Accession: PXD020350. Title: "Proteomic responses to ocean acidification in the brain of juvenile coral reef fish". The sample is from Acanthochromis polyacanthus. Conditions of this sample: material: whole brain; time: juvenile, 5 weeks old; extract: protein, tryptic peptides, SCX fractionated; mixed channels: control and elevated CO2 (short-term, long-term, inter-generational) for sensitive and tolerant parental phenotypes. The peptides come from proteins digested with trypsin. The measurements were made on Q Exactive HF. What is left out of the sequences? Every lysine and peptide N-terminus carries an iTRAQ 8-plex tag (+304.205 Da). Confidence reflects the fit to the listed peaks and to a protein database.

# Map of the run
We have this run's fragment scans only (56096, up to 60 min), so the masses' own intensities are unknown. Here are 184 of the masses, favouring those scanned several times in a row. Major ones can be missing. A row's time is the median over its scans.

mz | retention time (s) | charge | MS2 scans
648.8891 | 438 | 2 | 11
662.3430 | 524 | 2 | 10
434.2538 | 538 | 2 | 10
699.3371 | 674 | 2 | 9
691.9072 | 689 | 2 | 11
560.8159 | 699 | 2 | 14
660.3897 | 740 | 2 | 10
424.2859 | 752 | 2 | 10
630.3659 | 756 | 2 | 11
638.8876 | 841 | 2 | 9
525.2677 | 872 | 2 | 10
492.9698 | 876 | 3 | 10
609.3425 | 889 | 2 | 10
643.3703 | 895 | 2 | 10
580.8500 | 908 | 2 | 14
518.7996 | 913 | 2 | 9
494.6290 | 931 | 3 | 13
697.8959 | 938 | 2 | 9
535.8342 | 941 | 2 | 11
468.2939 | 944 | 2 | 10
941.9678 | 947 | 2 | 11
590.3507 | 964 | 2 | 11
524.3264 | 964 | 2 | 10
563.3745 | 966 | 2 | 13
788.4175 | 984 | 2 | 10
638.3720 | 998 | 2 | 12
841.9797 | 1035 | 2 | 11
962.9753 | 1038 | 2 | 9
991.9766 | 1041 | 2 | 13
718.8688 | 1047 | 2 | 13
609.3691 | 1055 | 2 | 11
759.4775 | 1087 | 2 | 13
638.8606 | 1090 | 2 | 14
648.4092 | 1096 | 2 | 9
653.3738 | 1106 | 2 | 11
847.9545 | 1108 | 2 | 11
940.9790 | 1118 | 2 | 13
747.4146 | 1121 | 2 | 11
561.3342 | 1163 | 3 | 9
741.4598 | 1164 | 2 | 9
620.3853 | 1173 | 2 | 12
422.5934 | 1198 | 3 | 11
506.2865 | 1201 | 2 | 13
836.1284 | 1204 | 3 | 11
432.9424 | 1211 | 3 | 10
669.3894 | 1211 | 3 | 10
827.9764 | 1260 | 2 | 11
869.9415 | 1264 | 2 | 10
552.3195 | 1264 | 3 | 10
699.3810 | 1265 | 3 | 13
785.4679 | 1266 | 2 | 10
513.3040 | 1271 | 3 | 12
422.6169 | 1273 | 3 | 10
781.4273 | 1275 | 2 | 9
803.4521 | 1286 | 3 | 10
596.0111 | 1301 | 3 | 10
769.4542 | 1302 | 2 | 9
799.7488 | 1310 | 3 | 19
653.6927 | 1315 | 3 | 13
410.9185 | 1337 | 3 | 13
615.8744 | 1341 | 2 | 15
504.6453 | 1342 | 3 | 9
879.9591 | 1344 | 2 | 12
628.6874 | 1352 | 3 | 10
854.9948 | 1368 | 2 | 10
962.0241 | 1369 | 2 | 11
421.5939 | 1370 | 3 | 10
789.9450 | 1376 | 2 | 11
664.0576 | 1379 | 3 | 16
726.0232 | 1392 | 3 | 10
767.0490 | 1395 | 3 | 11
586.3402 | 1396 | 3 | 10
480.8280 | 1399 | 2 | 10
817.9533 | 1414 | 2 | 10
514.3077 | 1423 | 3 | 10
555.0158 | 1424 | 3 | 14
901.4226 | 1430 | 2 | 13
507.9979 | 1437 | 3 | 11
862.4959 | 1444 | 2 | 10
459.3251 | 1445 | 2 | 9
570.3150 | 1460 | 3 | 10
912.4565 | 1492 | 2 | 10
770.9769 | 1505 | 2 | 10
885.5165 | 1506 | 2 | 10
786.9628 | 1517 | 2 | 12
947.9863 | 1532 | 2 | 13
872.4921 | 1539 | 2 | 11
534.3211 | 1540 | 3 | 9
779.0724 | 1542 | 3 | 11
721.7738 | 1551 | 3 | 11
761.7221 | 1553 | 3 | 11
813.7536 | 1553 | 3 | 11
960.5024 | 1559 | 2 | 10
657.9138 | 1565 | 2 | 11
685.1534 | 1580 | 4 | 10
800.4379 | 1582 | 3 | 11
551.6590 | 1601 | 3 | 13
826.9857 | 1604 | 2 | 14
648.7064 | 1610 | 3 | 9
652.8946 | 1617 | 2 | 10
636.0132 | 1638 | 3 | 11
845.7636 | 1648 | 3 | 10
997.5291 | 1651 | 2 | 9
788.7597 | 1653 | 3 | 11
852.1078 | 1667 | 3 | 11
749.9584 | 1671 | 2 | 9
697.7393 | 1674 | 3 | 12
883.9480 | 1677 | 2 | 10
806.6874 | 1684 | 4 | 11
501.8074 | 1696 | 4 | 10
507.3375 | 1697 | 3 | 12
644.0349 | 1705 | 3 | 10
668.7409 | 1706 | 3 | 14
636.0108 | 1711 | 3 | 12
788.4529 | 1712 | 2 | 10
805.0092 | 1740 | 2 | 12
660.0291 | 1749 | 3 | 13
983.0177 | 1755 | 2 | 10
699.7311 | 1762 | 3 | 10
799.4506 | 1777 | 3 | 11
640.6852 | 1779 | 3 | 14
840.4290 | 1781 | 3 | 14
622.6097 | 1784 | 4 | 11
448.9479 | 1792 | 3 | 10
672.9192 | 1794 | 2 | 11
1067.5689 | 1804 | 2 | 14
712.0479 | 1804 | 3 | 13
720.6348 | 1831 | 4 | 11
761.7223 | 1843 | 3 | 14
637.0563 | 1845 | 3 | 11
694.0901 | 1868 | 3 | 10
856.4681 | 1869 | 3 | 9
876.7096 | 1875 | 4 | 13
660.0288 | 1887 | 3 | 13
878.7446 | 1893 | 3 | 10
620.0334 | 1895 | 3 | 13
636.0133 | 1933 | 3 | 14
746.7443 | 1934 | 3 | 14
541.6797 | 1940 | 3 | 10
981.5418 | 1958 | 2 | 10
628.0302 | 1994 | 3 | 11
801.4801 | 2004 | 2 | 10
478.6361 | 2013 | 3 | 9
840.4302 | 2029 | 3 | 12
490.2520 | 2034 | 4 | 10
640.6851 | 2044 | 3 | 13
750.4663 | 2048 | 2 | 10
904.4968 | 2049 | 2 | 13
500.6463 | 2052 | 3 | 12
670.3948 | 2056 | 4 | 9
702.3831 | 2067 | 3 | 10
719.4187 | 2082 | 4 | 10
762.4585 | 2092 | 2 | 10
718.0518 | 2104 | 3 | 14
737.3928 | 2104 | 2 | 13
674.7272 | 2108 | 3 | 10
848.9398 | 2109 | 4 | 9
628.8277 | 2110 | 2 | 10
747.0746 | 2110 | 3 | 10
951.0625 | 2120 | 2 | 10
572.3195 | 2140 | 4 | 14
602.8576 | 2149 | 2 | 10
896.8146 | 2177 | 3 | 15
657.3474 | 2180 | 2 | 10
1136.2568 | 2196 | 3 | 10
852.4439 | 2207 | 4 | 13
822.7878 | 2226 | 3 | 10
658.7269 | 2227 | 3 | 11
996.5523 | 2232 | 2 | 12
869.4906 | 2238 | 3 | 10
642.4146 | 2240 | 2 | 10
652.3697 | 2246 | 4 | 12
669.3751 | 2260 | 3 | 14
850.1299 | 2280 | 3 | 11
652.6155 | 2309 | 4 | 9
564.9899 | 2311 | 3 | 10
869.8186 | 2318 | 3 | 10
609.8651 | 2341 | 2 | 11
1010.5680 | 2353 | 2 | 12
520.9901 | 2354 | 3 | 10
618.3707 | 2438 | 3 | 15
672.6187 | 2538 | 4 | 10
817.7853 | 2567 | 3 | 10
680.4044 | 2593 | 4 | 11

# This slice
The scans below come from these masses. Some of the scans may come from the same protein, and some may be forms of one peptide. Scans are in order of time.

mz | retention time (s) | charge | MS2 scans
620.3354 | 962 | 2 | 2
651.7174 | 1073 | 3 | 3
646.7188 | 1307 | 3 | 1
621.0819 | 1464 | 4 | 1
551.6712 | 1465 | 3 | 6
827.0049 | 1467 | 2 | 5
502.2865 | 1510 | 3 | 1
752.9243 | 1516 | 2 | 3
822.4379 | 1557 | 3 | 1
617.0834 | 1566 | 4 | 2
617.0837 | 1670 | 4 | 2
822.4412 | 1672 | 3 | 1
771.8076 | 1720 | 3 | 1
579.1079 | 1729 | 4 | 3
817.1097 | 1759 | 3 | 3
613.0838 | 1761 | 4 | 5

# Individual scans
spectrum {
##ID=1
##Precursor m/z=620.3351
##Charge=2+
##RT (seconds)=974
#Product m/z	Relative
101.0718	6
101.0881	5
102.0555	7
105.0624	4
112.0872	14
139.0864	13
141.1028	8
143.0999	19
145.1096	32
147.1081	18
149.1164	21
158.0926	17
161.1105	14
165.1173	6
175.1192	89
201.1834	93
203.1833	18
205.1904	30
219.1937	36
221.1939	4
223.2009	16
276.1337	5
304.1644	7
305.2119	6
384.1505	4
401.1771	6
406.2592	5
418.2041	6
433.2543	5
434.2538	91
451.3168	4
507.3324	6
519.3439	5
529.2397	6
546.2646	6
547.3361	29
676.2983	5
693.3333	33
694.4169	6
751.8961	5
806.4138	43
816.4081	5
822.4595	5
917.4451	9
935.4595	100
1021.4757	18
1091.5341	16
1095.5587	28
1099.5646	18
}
Fragment annotation: 101.0718 is Q immonium, 102.0555 is E immonium, 112.0872 is R-NH3 immonium, 158.0926 is y1-NH3, 175.1192 is y1, 304.1644 is y2, 305.2119 is cleaved tag, 401.1771 is y3-NH3, 406.2592 is a1, 418.2041 is y3, 434.2538 is b1, 519.3439 is a2, 529.2397 is y4-NH3, 546.2646 is y4, 547.3361 is b2, 676.2983 is y5-NH3, 693.3333 is y5, 694.4169 is b3, 806.4138 is y6, 822.4595 is b4
Possible identities:
1. EIFQNER [near certain]
Protein: NAD(P) transhydrogenase, mitochondrial (A0A3Q1H1D4)

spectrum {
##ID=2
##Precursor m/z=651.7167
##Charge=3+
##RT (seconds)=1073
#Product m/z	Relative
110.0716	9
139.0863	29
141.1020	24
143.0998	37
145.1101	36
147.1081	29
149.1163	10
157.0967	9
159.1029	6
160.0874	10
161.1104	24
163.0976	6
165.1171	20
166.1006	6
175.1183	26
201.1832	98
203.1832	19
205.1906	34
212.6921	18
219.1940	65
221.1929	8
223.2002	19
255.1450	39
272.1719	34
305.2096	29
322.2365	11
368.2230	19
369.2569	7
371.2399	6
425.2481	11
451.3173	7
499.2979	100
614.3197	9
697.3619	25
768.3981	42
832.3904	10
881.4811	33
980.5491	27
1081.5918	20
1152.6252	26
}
Fragment annotation: 175.1183 is y1, 255.1450 is y2-NH3, 272.1719 is y2, 305.2096 is cleaved tag, 369.2569 is b1++, 371.2399 is y3, 499.2979 is y4, 614.3197 is y5, 697.3619 is y6-CH4SO, 768.3981 is y7-CH4SO, 832.3904 is y7, 881.4811 is y8-CH4SO, 980.5491 is y9-CH4SO, 1081.5918 is y10-CH4SO, 1152.6252 is y11-CH4SO
Possible identities:
1. KATVLAM(+15.99)DQVPR [near certain]
Protein: NAD(P) transhydrogenase, mitochondrial (A0A3Q1H1D4)

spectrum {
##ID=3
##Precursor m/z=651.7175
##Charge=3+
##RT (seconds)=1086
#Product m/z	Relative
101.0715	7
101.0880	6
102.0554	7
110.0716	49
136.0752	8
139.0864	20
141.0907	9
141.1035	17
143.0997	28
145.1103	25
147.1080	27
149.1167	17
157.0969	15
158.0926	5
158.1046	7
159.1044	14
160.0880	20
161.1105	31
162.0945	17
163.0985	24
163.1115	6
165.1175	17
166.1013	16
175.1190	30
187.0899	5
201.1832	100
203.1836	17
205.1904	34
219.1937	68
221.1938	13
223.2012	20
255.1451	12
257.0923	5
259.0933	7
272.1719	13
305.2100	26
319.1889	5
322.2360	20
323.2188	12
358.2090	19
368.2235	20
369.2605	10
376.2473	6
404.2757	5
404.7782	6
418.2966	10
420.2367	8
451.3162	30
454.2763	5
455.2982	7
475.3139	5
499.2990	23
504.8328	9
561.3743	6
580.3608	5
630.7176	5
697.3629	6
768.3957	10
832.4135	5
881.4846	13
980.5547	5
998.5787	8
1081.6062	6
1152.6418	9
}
The same precursor as scan 2 and at about the same time. Shared peaks include scan 2's b1++, y1, y2 and y4.
Fragment annotation: 101.0715 is Q immonium, 158.0926 is y1-NH3, 175.1190 is y1, 255.1451 is y2-NH3, 272.1719 is y2, 305.2100 is cleaved tag, 369.2605 is b1++, 404.7782 is b2++, 455.2982 is b3++, 499.2990 is y4, 504.8328 is b4++, 561.3743 is b5++, 697.3629 is y6-CH4SO, 768.3957 is y7-CH4SO, 881.4846 is y8-CH4SO, 980.5547 is y9-CH4SO, 1081.6062 is y10-CH4SO, 1152.6418 is y11-CH4SO
Possible identities:
1. KATVLAM(+15.99)DQVPR [very likely]
Protein: NAD(P) transhydrogenase, mitochondrial (A0A3Q1H1D4)

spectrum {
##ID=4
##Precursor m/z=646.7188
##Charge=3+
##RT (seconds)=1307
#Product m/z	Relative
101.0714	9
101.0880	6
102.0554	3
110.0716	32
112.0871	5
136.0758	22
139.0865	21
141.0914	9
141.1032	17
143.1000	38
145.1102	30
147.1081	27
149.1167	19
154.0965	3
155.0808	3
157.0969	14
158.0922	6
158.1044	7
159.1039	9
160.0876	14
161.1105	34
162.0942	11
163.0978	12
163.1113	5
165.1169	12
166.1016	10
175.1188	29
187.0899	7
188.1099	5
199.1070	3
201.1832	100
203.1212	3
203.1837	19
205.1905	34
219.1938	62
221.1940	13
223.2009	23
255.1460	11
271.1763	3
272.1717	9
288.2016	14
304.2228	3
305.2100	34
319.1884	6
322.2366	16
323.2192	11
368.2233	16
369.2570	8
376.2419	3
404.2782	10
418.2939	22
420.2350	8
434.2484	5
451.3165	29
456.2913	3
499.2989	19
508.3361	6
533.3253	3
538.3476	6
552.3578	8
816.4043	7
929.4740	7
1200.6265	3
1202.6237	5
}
Fragment annotation: 101.0714 is Q immonium, 112.0871 is R-NH3 immonium, 158.0922 is y1-NH3, 175.1188 is y1, 255.1460 is y2-NH3, 272.1717 is y2, 305.2100 is cleaved tag, 369.2570 is b1++, 499.2989 is y4, 816.4043 is y7, 929.4740 is y8, 1200.6265 is y11
Possible identities:
1. KATVLAMDQVPR picked at isotope +1 [likely]
Protein: NAD(P) transhydrogenase, mitochondrial (A0A3Q1H1D4), if the peptide is right

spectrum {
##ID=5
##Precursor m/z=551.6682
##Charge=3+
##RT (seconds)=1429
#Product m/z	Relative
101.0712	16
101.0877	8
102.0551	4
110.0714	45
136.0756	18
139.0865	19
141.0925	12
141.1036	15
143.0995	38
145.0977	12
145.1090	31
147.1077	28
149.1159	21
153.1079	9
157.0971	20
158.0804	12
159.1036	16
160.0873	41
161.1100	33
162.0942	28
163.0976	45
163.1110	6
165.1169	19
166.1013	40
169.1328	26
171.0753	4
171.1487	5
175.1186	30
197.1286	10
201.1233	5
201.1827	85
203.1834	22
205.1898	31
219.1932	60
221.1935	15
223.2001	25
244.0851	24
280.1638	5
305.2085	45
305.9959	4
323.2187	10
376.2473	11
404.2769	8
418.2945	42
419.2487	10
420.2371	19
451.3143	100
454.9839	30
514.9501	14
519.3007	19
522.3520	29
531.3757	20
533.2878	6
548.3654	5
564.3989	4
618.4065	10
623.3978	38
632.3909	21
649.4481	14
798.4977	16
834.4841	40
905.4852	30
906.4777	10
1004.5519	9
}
Fragment annotation: 305.2085 is cleaved tag, 418.2945 is b1, 451.3143 is y1, 522.3520 is y2, 531.3757 is b2, 618.4065 is b3, 623.3978 is y3, 834.4841 is b5
Possible identities:
1. LLSTDPVTAK [likely]
Protein: AP complex subunit beta (A0A3Q1GQT5), if the peptide is right

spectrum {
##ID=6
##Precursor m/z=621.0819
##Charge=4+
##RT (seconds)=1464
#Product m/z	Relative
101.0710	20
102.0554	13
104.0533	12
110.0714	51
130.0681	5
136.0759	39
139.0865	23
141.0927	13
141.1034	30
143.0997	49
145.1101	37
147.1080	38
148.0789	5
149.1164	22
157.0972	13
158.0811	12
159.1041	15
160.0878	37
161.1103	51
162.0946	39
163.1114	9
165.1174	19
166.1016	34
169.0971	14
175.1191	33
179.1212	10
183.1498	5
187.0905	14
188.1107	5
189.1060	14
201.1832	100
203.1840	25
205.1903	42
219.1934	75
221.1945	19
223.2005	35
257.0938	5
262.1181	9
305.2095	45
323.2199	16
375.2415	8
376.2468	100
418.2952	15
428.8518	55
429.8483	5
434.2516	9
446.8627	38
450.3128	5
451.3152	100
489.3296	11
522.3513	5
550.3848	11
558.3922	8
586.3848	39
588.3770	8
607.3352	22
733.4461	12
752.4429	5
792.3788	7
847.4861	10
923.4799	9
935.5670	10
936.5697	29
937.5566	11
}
Fragment annotation: 102.0554 is E immonium, 104.0533 is M immonium, 110.0714 is H immonium, 305.2095 is cleaved tag, 376.2468 is b1, 451.3152 is y1, 558.3922 is a3, 586.3848 is b3, 733.4461 is b4, 847.4861 is b5
Possible identities:
1. APIFNPAVGVHEAEM(+15.99)M(+15.99)K [very likely]
Protein: NAD(P) transhydrogenase, mitochondrial (A0A3Q1H1D4)

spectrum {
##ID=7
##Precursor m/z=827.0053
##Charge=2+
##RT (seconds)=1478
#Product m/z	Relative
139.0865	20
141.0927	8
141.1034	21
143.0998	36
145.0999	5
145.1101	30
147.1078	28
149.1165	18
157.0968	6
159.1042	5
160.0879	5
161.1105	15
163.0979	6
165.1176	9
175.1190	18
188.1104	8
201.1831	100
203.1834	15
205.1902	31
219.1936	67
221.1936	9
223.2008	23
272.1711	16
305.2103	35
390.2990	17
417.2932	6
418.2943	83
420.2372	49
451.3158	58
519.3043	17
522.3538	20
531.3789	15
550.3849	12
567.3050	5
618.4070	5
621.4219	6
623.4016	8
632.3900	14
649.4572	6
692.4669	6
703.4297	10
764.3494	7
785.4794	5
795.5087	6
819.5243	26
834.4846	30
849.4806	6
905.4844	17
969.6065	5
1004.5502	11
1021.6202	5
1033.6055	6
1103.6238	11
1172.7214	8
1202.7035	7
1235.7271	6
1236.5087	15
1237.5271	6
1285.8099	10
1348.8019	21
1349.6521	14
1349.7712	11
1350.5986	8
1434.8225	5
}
Fragment annotation: 305.2103 is cleaved tag, 420.2372 is b1, 451.3158 is y1, 519.3043 is b2, 550.3849 is y2, 632.3900 is b3, 649.4572 is y3, 703.4297 is b4, 905.4844 is b6, 1004.5502 is b7, 1021.6202 is y7, 1103.6238 is b8, 1202.7035 is b9
Possible identities:
1. DVLASDVVVK [near certain]
Protein: NAD(P) transhydrogenase, mitochondrial (A0A3Q1H1D4)
Likely also present: LLSTDPVTAK (2+, m/z 827.00): 522.3538 is y2, 531.3789 is b2, 618.4070 is b3, 623.4016 is y3, 819.5243 is y5, 834.4846 is b5

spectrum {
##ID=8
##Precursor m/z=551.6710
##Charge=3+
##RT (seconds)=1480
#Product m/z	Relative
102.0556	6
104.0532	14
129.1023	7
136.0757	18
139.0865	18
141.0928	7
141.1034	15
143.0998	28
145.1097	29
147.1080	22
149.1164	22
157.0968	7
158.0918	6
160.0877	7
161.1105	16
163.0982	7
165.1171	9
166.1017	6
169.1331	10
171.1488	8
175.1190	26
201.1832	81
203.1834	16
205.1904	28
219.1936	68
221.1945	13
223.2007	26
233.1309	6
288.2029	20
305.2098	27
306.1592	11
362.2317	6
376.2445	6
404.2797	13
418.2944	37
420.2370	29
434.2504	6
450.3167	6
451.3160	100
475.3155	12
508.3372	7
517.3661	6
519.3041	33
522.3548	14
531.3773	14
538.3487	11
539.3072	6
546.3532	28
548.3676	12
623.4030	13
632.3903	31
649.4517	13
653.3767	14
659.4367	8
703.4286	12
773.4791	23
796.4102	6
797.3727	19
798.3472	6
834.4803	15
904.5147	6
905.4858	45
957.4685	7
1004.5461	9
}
Same neutral mass as scan 7, in a different charge state and at about the same time. Shared peaks include that scan's b1, b2, b3, b4, b6, b7, y1 and y3.
Fragment annotation: 305.2098 is cleaved tag, 420.2370 is b1, 451.3160 is y1, 519.3041 is b2, 632.3903 is b3, 649.4517 is y3, 703.4286 is b4, 905.4858 is b6, 1004.5461 is b7
Possible identities:
1. DVLASDVVVK [near certain]
Protein: NAD(P) transhydrogenase, mitochondrial (A0A3Q1H1D4)

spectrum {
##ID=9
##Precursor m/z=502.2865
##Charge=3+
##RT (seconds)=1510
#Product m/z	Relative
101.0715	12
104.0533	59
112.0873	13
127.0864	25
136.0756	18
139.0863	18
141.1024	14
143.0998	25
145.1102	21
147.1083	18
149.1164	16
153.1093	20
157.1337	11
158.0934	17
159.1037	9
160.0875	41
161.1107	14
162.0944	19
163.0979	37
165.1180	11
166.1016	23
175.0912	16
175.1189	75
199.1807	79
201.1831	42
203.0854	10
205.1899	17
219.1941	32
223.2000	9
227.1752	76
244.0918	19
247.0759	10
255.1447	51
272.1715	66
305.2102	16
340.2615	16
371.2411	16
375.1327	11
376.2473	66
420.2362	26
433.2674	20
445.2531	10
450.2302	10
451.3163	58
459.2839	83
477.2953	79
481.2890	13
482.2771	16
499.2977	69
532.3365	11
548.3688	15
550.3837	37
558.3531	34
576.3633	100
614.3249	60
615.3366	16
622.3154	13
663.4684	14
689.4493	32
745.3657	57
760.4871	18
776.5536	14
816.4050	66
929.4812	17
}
Against scan 2, this peptide measures about 448.29 Da lighter. The peaks in common include scan 2's y1, y2, y3, y4 and y5.
Fragment annotation: 101.0715 is Q immonium, 104.0533 is M immonium, 112.0873 is R-NH3 immonium, 158.0934 is y1-NH3, 175.0912 is internal AM-CO, 175.1189 is y1, 203.0854 is internal AM, 244.0918 is internal DQ, 247.0759 is internal MD, 255.1447 is y2-NH3, 272.1715 is y2, 305.2102 is cleaved tag, 371.2411 is y3, 375.1327 is internal MDQ, 376.2473 is b1, 459.2839 is b2-H2O, 477.2953 is b2, 481.2890 is y4-H2O, 499.2977 is y4, 548.3688 is a3, 558.3531 is b3-H2O, 576.3633 is b3, 614.3249 is y5, 689.4493 is b4, 745.3657 is y6, 760.4871 is b5, 816.4050 is y7, 929.4812 is y8
Possible identities:
1. ATVLAMDQVPR [near certain]
Protein: NAD(P) transhydrogenase, mitochondrial (A0A3Q1H1D4)

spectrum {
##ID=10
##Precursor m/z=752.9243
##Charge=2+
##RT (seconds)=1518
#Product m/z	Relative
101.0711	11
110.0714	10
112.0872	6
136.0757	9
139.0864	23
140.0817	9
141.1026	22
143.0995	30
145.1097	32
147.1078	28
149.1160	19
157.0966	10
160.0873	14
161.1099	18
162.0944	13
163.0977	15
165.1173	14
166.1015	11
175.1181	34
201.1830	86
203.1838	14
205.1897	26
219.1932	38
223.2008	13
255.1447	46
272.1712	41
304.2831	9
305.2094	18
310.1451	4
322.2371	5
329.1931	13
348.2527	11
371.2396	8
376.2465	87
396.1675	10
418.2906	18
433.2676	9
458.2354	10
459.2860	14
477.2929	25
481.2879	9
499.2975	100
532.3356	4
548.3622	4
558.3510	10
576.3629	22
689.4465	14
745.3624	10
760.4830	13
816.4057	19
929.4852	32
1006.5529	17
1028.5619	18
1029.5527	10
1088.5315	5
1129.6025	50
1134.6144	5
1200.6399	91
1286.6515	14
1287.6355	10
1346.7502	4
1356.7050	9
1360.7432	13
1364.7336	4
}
The same neutral mass as scan 9, at another charge and at about the same time. Shared peaks include scan 9's b5, y1, y2, y3, y4, y6, y7 and y8.
Fragment annotation: 101.0711 is Q immonium, 112.0872 is R-NH3 immonium, 175.1181 is y1, 255.1447 is y2-NH3, 272.1712 is y2, 305.2094 is cleaved tag, 348.2527 is a1, 371.2396 is y3, 376.2465 is b1, 459.2860 is b2-H2O, 477.2929 is b2, 481.2879 is y4-H2O, 499.2975 is y4, 548.3622 is a3, 558.3510 is b3-H2O, 576.3629 is b3, 689.4465 is b4, 745.3624 is y6, 760.4830 is b5, 816.4057 is y7, 929.4852 is y8, 1006.5529 is b7, 1028.5619 is y9, 1129.6025 is y10, 1134.6144 is b8
Possible identities:
1. ATVLAMDQVPR [near certain]
Protein: NAD(P) transhydrogenase, mitochondrial (A0A3Q1H1D4)

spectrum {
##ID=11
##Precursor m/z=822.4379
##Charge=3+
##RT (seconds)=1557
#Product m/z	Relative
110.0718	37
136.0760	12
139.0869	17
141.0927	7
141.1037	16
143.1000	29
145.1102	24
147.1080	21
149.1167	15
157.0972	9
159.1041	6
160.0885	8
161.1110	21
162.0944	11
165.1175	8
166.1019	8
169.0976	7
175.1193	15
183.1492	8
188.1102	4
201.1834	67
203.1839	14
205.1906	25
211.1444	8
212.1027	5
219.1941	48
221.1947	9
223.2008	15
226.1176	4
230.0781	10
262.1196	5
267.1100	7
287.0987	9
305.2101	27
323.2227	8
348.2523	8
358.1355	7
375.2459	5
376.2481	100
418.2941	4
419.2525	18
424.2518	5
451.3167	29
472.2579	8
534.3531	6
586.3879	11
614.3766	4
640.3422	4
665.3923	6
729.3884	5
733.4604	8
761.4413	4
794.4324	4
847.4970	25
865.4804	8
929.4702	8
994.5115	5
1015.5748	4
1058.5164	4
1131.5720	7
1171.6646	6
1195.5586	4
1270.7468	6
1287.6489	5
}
Against scan 6, this peptide measures about 16.01 Da lighter. The peaks in common include scan 6's b1, b3, b4, b5 and y1.
Fragment annotation: 110.0718 is H immonium, 305.2101 is cleaved tag, 348.2523 is a1, 376.2481 is b1, 424.2518 is internal PAVGV, 451.3167 is y1, 586.3879 is b3, 640.3422 is internal PIFNPA, 665.3923 is y3-CH4SO, 729.3884 is y3, 733.4604 is b4, 794.4324 is y4-CH4SO, 847.4970 is b5, 929.4702 is y5, 994.5115 is y6-CH4SO, 1015.5748 is b7, 1058.5164 is y6, 1131.5720 is y7-CH4SO, 1171.6646 is b9, 1195.5586 is y7, 1270.7468 is b10
Possible identities:
1. APIFNPAVGVHEAEM(+15.99)MK [toss-up]
2. APIFNPAVGVHEAEMM(+15.99)K [toss-up]
The peaks do not settle the modification site.
Protein: NAD(P) transhydrogenase, mitochondrial (A0A3Q1H1D4)

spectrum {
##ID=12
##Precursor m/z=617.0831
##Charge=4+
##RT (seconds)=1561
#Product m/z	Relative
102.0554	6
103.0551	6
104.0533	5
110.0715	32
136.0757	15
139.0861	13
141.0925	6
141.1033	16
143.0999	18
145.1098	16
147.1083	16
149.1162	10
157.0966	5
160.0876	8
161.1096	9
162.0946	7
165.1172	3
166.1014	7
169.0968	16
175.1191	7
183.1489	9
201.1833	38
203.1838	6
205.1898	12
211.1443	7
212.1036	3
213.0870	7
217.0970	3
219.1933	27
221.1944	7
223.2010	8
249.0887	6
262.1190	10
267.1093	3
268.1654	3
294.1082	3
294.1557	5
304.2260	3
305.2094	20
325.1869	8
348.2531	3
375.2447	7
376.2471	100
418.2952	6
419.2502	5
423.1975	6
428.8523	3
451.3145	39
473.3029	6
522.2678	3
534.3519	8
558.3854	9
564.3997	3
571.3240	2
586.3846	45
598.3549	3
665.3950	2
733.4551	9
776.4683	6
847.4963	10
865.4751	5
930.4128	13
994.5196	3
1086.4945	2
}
Against scan 6, the neutral mass is about 16.00 Da lighter. Recurring here: scan 6's b1, b3, b4, b5 and y1.
Fragment annotation: 102.0554 is E immonium, 104.0533 is M immonium, 110.0715 is H immonium, 268.1654 is internal PAV, 294.1557 is internal GVH, 305.2094 is cleaved tag, 325.1869 is internal PAVG, 348.2531 is a1, 376.2471 is b1, 423.1975 is internal GVHE, 451.3145 is y1, 473.3029 is b2, 534.3519 is y2-CH4SO, 558.3854 is a3, 586.3846 is b3, 598.3549 is y2, 665.3950 is y3-CH4SO, 733.4551 is b4, 847.4963 is b5, 865.4751 is y5-CH4SO, 994.5196 is y6-CH4SO
Possible identities:
1. APIFNPAVGVHEAEMM(+15.99)K [likely]
2. APIFNPAVGVHEAEM(+15.99)MK [long shot]
The peaks do not settle the modification site.
Protein: NAD(P) transhydrogenase, mitochondrial (A0A3Q1H1D4)

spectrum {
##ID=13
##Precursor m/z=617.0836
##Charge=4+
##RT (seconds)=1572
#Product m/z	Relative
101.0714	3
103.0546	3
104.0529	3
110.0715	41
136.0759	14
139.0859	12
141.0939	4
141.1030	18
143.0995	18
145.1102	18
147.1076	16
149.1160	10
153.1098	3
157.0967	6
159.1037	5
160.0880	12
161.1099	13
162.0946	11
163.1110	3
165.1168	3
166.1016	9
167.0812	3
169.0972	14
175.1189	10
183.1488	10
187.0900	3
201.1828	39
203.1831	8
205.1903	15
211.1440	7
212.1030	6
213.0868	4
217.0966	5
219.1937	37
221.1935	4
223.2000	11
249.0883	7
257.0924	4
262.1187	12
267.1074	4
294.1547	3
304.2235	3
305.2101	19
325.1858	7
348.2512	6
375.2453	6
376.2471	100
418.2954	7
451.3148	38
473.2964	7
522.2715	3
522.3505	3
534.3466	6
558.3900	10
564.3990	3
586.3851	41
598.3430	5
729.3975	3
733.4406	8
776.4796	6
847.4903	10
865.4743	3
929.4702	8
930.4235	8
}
Against scan 6, the neutral mass is about 15.99 Da lighter. Shared peaks include scan 6's b1, b3, b4, b5 and y1.
Fragment annotation: 104.0529 is M immonium, 110.0715 is H immonium, 294.1547 is internal GVH, 305.2101 is cleaved tag, 325.1858 is internal PAVG, 348.2512 is a1, 376.2471 is b1, 451.3148 is y1, 473.2964 is b2, 558.3900 is a3, 586.3851 is b3, 598.3430 is y2, 729.3975 is y3, 733.4406 is b4, 847.4903 is b5, 865.4743 is y5-CH4SO, 929.4702 is y5
Possible identities:
1. APIFNPAVGVHEAEMM(+15.99)K [likely]
2. APIFNPAVGVHEAEM(+15.99)MK [long shot]
The peaks do not settle the modification site.
Protein: NAD(P) transhydrogenase, mitochondrial (A0A3Q1H1D4)

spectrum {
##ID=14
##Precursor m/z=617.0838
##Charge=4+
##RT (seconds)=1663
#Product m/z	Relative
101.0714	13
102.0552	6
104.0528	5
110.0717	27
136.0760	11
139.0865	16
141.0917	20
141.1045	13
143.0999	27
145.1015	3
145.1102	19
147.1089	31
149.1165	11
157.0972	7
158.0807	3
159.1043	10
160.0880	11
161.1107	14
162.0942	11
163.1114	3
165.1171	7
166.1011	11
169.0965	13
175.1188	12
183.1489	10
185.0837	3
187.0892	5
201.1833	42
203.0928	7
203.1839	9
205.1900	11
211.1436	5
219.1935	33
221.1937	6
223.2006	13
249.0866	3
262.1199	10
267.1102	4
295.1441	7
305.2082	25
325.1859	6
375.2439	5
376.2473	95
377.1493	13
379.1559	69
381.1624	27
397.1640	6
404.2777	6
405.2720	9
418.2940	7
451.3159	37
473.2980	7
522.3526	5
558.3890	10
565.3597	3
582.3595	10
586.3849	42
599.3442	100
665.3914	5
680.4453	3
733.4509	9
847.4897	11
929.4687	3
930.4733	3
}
Relative to scan 6, this peptide measures about 15.99 Da lighter. Shared peaks include that scan's b1, b3, b4, b5 and y1.
Fragment annotation: 102.0552 is E immonium, 104.0528 is M immonium, 110.0717 is H immonium, 305.2082 is cleaved tag, 325.1859 is internal PAVG, 376.2473 is b1, 451.3159 is y1, 473.2980 is b2, 558.3890 is a3, 582.3595 is y2, 586.3849 is b3, 665.3914 is y3-CH4SO, 733.4509 is b4, 847.4897 is b5, 929.4687 is y5, 930.4733 is y5 M+1
Possible identities:
1. APIFNPAVGVHEAEM(+15.99)MK [very likely]
Protein: NAD(P) transhydrogenase, mitochondrial (A0A3Q1H1D4)

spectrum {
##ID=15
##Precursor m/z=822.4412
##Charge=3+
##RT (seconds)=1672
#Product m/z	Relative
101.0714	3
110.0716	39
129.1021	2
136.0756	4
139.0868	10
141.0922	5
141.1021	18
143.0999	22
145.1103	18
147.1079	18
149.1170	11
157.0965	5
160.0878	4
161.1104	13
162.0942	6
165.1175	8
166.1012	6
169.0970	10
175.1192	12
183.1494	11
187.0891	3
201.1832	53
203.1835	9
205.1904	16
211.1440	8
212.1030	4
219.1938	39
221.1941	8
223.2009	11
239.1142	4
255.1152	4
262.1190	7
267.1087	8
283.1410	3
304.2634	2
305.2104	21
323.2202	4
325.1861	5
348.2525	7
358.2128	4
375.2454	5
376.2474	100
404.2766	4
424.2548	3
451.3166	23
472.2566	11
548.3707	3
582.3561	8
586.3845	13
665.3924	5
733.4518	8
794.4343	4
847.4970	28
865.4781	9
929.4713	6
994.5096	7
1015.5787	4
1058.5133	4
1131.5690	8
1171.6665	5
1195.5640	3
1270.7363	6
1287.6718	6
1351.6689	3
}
The same neutral mass as scan 14, in a different charge state and at about the same time. Shared peaks include scan 14's b1, b3, b4, b5, y1, y2 and y5.
Fragment annotation: 110.0716 is H immonium, 283.1410 is internal NPA, 305.2104 is cleaved tag, 325.1861 is internal PAVG, 348.2525 is a1, 358.2128 is internal PIF, 376.2474 is b1, 424.2548 is internal PAVGV, 451.3166 is y1, 472.2566 is internal PIFN, 582.3561 is y2, 586.3845 is b3, 665.3924 is y3-CH4SO, 733.4518 is b4, 794.4343 is y4-CH4SO, 847.4970 is b5, 929.4713 is y5, 994.5096 is y6-CH4SO, 1015.5787 is b7, 1058.5133 is y6, 1131.5690 is y7-CH4SO, 1171.6665 is b9, 1195.5640 is y7, 1270.7363 is b10, 1351.6689 is y9
Possible identities:
1. APIFNPAVGVHEAEM(+15.99)MK [near certain]
Protein: NAD(P) transhydrogenase, mitochondrial (A0A3Q1H1D4)

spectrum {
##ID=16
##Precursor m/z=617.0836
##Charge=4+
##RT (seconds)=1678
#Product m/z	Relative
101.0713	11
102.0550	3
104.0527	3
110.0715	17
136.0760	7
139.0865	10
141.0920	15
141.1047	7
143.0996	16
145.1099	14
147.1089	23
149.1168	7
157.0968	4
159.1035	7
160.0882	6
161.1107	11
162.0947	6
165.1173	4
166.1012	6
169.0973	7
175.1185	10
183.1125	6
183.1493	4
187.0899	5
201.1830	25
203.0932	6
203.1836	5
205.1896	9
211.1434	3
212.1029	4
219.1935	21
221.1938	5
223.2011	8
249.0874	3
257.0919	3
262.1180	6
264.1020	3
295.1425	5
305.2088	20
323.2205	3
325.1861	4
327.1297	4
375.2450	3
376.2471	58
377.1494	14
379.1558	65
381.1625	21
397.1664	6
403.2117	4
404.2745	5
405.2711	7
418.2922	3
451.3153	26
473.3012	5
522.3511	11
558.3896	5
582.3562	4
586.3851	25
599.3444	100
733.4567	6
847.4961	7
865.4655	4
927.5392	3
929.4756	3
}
The same precursor as scan 14 and at about the same time. The peaks in common include that scan's b1, b2, b3, b4, b5, y1, y2 and y5.
Fragment annotation: 102.0550 is E immonium, 104.0527 is M immonium, 110.0715 is H immonium, 325.1861 is internal PAVG, 376.2471 is b1, 451.3153 is y1, 473.3012 is b2, 558.3896 is a3, 582.3562 is y2, 586.3851 is b3, 733.4567 is b4, 847.4961 is b5, 929.4756 is y5
Possible identities:
1. APIFNPAVGVHEAEM(+15.99)MK [very likely]
2. APIFNPAVGVHEAEMM(+15.99)K [long shot]
The peaks do not settle the modification site.
Protein: NAD(P) transhydrogenase, mitochondrial (A0A3Q1H1D4)

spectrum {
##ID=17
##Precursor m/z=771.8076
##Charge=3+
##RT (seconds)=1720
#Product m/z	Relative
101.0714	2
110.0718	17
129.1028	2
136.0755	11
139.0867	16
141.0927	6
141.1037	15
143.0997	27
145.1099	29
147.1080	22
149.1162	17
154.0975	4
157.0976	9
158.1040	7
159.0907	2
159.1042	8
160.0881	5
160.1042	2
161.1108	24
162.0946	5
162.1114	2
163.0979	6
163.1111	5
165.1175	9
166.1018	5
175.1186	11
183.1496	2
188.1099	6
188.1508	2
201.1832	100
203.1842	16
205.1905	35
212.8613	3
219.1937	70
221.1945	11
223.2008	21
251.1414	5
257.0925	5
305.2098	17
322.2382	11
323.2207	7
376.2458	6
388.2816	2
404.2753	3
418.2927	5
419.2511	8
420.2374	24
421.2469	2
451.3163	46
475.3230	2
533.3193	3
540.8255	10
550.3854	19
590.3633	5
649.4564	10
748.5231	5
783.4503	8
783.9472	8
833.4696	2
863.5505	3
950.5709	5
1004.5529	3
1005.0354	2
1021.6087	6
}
Relative to scan 7, the neutral mass is about 660.40 Da heavier. The peaks in common include scan 7's b1, y1, y2, y3 and y7.
Fragment annotation: 305.2098 is cleaved tag, 420.2374 is b1, 451.3163 is y1, 533.3193 is b2, 540.8255 is b4++, 550.3854 is y2, 590.3633 is b5++, 649.4564 is y3, 748.5231 is y4, 783.4503 is b9++, 783.9472 is b9++ M+1, 863.5505 is y5, 950.5709 is y6, 1021.6087 is y7
Possible identities:
1. DLKDVLASDVVVK [near certain]
Protein: NAD(P) transhydrogenase, mitochondrial (A0A3Q1H1D4)

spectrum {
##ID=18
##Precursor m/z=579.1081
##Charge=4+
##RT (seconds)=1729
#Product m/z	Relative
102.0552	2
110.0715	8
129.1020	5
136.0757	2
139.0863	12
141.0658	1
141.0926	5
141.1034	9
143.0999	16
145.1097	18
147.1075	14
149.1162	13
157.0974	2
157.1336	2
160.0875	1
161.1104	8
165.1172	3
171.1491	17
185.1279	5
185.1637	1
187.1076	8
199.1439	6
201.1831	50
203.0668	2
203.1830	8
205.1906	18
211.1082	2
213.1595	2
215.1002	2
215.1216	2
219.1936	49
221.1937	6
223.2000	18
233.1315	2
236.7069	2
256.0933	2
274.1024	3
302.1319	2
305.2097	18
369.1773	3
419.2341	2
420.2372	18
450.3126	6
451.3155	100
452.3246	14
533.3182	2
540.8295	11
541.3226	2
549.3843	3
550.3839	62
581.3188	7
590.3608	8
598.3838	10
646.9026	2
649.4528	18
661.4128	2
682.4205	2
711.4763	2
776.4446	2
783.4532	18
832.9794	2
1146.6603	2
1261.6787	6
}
The same neutral mass as scan 17, in a different charge state and at about the same time. Shared peaks include scan 17's b1, b2, b4++, b5++, b9++, y1, y2 and y3.
Fragment annotation: 256.0933 is internal ASD-H2O, 274.1024 is internal ASD, 302.1319 is internal SDV, 305.2097 is cleaved tag, 420.2372 is b1, 451.3155 is y1, 533.3182 is b2, 540.8295 is b4++, 550.3839 is y2, 590.3608 is b5++, 646.9026 is b6++, 649.4528 is y3, 661.4128 is internal LKD, 682.4205 is b7++, 783.4532 is b9++, 832.9794 is b10++
Possible identities:
1. DLKDVLASDVVVK [near certain]
Protein: NAD(P) transhydrogenase, mitochondrial (A0A3Q1H1D4)

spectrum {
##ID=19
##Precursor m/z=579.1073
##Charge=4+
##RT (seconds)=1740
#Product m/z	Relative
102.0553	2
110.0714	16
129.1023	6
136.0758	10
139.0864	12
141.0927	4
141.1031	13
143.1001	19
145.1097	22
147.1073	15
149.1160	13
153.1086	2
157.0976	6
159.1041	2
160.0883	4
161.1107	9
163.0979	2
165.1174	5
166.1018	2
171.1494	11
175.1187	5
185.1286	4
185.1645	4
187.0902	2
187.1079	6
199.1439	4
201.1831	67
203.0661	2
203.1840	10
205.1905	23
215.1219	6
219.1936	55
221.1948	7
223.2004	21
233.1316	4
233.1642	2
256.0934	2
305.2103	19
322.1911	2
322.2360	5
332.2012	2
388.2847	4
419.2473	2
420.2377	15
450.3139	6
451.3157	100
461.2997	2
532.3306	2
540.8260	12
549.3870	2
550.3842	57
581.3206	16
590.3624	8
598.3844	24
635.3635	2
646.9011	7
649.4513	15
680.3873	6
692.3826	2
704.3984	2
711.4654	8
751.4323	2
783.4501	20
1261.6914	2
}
Same neutral mass as scan 17, in a different charge state and at about the same time. Recurring here: that scan's b1, b4++, b5++, b9++, y1, y2 and y3.
Fragment annotation: 305.2103 is cleaved tag, 420.2377 is b1, 451.3157 is y1, 540.8260 is b4++, 550.3842 is y2, 590.3624 is b5++, 646.9011 is b6++, 649.4513 is y3, 783.4501 is b9++
Possible identities:
1. DLKDVLASDVVVK [near certain]
Protein: NAD(P) transhydrogenase, mitochondrial (A0A3Q1H1D4)

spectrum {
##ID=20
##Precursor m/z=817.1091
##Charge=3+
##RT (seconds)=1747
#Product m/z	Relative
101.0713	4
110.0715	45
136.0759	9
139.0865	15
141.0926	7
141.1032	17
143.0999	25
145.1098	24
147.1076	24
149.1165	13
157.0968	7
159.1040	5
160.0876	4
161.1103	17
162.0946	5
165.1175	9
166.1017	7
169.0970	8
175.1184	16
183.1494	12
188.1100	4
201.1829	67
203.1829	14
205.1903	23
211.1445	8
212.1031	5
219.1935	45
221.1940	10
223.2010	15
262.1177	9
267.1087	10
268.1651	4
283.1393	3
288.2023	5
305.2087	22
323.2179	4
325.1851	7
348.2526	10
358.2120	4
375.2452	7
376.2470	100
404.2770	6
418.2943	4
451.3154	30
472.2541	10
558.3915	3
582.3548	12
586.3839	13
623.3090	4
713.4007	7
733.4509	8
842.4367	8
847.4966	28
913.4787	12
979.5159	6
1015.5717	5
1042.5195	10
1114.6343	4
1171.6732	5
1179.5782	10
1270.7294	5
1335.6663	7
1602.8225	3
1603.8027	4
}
Compared with scan 15, this peptide measures about 16.00 Da lighter. Shared peaks include scan 15's b3, b4, b5, b7, b9, b10, y1 and y2. Moved by the same mass: that scan's y5 to 913.4787, y6 to 1042.5195, y7 to 1179.5782, y9 to 1335.6663.
Fragment annotation: 110.0715 is H immonium, 268.1651 is internal PAV, 283.1393 is internal NPA, 305.2087 is cleaved tag, 325.1851 is internal PAVG, 348.2526 is a1, 358.2120 is internal PIF, 376.2470 is b1, 451.3154 is y1, 472.2541 is internal PIFN, 558.3915 is a3, 582.3548 is y2, 586.3839 is b3, 713.4007 is y3, 733.4509 is b4, 842.4367 is y4, 847.4966 is b5, 913.4787 is y5, 1015.5717 is b7, 1042.5195 is y6, 1114.6343 is b8, 1171.6732 is b9, 1179.5782 is y7, 1270.7294 is b10, 1335.6663 is y9, 1602.8225 is y12
Possible identities:
1. APIFNPAVGVHEAEMMK [near certain]
Protein: NAD(P) transhydrogenase, mitochondrial (A0A3Q1H1D4)

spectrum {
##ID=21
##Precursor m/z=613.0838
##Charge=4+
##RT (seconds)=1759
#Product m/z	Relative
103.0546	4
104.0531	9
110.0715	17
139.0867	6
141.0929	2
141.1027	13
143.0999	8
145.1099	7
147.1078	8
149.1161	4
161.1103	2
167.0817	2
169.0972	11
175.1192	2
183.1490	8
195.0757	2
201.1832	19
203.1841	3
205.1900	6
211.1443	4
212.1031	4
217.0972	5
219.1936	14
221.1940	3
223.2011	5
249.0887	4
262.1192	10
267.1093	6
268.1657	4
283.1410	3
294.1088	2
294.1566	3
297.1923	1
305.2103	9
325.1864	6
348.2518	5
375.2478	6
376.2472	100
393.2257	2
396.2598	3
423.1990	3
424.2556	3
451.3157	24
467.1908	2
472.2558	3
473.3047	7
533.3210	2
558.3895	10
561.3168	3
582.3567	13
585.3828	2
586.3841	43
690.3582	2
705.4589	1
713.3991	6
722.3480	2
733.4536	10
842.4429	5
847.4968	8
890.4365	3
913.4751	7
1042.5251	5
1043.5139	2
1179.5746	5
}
The same neutral mass as scan 20, at another charge and at about the same time. Recurring here: that scan's b5, y1, y2, y3, y4, y5, y6 and y7.
Fragment annotation: 104.0531 is M immonium, 110.0715 is H immonium, 141.1027 is internal PA-CO, 169.0972 is internal PA, 183.1490 is internal PI-CO, 211.1443 is internal PI, 212.1031 is internal NP, 262.1192 is internal FN, 267.1093 is internal HE, 268.1657 is internal PAV, 283.1410 is internal NPA, 294.1566 is internal GVH, 305.2103 is cleaved tag, 325.1864 is internal PAVG, 348.2518 is a1, 376.2472 is b1, 393.2257 is internal VGVH, 423.1990 is internal GVHE, 424.2556 is internal PAVGV, 451.3157 is y1, 467.1908 is internal HEAE, 472.2558 is internal PIFN, 473.3047 is b2, 558.3895 is a3, 561.3168 is internal PAVGVH, 582.3567 is y2, 586.3841 is b3, 705.4589 is a4, 713.3991 is y3, 733.4536 is b4, 842.4429 is y4, 847.4968 is b5, 913.4751 is y5, 1042.5251 is y6, 1179.5746 is y7
Possible identities:
1. APIFNPAVGVHEAEMMK [near certain]
Protein: NAD(P) transhydrogenase, mitochondrial (A0A3Q1H1D4)

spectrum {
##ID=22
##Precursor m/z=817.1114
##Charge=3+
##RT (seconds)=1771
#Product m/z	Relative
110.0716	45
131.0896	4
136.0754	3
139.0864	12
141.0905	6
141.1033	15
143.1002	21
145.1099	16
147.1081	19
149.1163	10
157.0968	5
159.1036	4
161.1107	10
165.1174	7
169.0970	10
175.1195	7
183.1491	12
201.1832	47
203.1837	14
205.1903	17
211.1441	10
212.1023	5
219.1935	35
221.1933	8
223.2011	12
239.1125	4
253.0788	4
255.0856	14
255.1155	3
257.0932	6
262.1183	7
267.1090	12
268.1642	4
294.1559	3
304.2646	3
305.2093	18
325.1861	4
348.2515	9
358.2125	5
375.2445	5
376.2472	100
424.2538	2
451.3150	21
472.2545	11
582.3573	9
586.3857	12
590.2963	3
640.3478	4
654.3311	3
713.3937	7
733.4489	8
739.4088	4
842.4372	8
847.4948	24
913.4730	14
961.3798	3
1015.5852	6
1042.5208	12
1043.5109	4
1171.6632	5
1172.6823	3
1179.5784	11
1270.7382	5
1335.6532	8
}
Same neutral mass as scan 21, in a different charge state and at about the same time. The peaks in common include scan 21's b5, y1, y2, y3, y4, y5, y6 and y7.
Fragment annotation: 110.0716 is H immonium, 157.0968 is internal VG, 169.0970 is internal PA, 183.1491 is internal PI-CO, 211.1441 is internal PI, 212.1023 is internal NP, 239.1125 is internal HE-CO, 262.1183 is internal FN, 267.1090 is internal HE, 268.1642 is internal PAV, 294.1559 is internal GVH, 305.2093 is cleaved tag, 325.1861 is internal PAVG, 348.2515 is a1, 358.2125 is internal PIF, 376.2472 is b1, 424.2538 is internal PAVGV, 451.3150 is y1, 472.2545 is internal PIFN, 582.3573 is y2, 586.3857 is b3, 590.2963 is y7++, 713.3937 is y3, 733.4489 is b4, 842.4372 is y4, 847.4948 is b5, 913.4730 is y5, 1015.5852 is b7, 1042.5208 is y6, 1171.6632 is b9, 1179.5784 is y7, 1270.7382 is b10, 1335.6532 is y9
Possible identities:
1. APIFNPAVGVHEAEMMK [near certain]
Protein: NAD(P) transhydrogenase, mitochondrial (A0A3Q1H1D4)

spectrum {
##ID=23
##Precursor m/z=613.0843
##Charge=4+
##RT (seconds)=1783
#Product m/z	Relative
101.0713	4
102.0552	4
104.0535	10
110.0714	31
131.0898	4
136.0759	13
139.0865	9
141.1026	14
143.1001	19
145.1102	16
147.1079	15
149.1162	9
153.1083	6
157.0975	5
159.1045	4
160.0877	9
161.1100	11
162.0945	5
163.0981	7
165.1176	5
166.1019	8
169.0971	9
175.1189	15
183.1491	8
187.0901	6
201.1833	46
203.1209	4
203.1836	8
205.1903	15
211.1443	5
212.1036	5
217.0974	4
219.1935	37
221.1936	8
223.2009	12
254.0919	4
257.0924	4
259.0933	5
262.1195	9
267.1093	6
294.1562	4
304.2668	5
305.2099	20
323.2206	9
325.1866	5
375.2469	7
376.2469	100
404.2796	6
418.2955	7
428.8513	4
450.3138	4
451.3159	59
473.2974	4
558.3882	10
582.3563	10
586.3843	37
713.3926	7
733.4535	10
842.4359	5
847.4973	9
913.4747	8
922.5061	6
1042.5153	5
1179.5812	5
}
The same precursor as scan 21 and at about the same time. Recurring here: scan 21's b5, y1, y2, y3, y4, y5, y6 and y7.
Fragment annotation: 102.0552 is E immonium, 104.0535 is M immonium, 110.0714 is H immonium, 141.1026 is internal PA-CO, 157.0975 is internal VG, 169.0971 is internal PA, 183.1491 is internal PI-CO, 211.1443 is internal PI, 212.1036 is internal NP, 262.1195 is internal FN, 267.1093 is internal HE, 294.1562 is internal GVH, 305.2099 is cleaved tag, 325.1866 is internal PAVG, 376.2469 is b1, 451.3159 is y1, 473.2974 is b2, 558.3882 is a3, 582.3563 is y2, 586.3843 is b3, 713.3926 is y3, 733.4535 is b4, 842.4359 is y4, 847.4973 is b5, 913.4747 is y5, 1042.5153 is y6, 1179.5812 is y7
Possible identities:
1. APIFNPAVGVHEAEMMK [near certain]
Protein: NAD(P) transhydrogenase, mitochondrial (A0A3Q1H1D4)

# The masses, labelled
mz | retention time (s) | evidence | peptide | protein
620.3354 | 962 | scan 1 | EIFQNER | NAD(P) transhydrogenase, mitochondrial (A0A3Q1H1D4)
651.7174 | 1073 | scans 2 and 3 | KATVLAM(+15.99)DQVPR | NAD(P) transhydrogenase, mitochondrial (A0A3Q1H1D4)
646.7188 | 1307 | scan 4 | KATVLAMDQVPR picked at isotope +1 (uncertain) | NAD(P) transhydrogenase, mitochondrial (A0A3Q1H1D4), if the peptide is right
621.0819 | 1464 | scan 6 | APIFNPAVGVHEAEM(+15.99)M(+15.99)K | NAD(P) transhydrogenase, mitochondrial (A0A3Q1H1D4)
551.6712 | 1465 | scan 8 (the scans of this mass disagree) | DVLASDVVVK | NAD(P) transhydrogenase, mitochondrial (A0A3Q1H1D4)
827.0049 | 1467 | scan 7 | DVLASDVVVK | NAD(P) transhydrogenase, mitochondrial (A0A3Q1H1D4)
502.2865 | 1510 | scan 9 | ATVLAMDQVPR | NAD(P) transhydrogenase, mitochondrial (A0A3Q1H1D4)
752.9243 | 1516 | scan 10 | ATVLAMDQVPR | NAD(P) transhydrogenase, mitochondrial (A0A3Q1H1D4)
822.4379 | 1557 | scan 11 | APIFNPAVGVHEAEM(+15.99)MK (site uncertain) | NAD(P) transhydrogenase, mitochondrial (A0A3Q1H1D4)
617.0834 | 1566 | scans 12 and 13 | APIFNPAVGVHEAEMM(+15.99)K (site uncertain) | NAD(P) transhydrogenase, mitochondrial (A0A3Q1H1D4)
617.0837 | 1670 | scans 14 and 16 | APIFNPAVGVHEAEM(+15.99)MK | NAD(P) transhydrogenase, mitochondrial (A0A3Q1H1D4)
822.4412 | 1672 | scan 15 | APIFNPAVGVHEAEM(+15.99)MK | NAD(P) transhydrogenase, mitochondrial (A0A3Q1H1D4)
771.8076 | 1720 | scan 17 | DLKDVLASDVVVK | NAD(P) transhydrogenase, mitochondrial (A0A3Q1H1D4)
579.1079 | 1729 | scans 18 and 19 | DLKDVLASDVVVK | NAD(P) transhydrogenase, mitochondrial (A0A3Q1H1D4)
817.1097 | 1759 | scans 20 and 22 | APIFNPAVGVHEAEMMK | NAD(P) transhydrogenase, mitochondrial (A0A3Q1H1D4)
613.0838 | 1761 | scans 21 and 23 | APIFNPAVGVHEAEMMK | NAD(P) transhydrogenase, mitochondrial (A0A3Q1H1D4)

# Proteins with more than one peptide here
- Scans 1, 2, 3, 6, 7, 8, 9, 10, 11, 12, 13, 14, 15, 16, 17, 18, 19, 20, 21, 22 and 23: 6 peptides of NAD(P) transhydrogenase, mitochondrial (A0A3Q1H1D4). These scans cover residues 65-71, 116-128, 131-147 and 172-183 of its 1087 residues. Scan 4 may belong here too.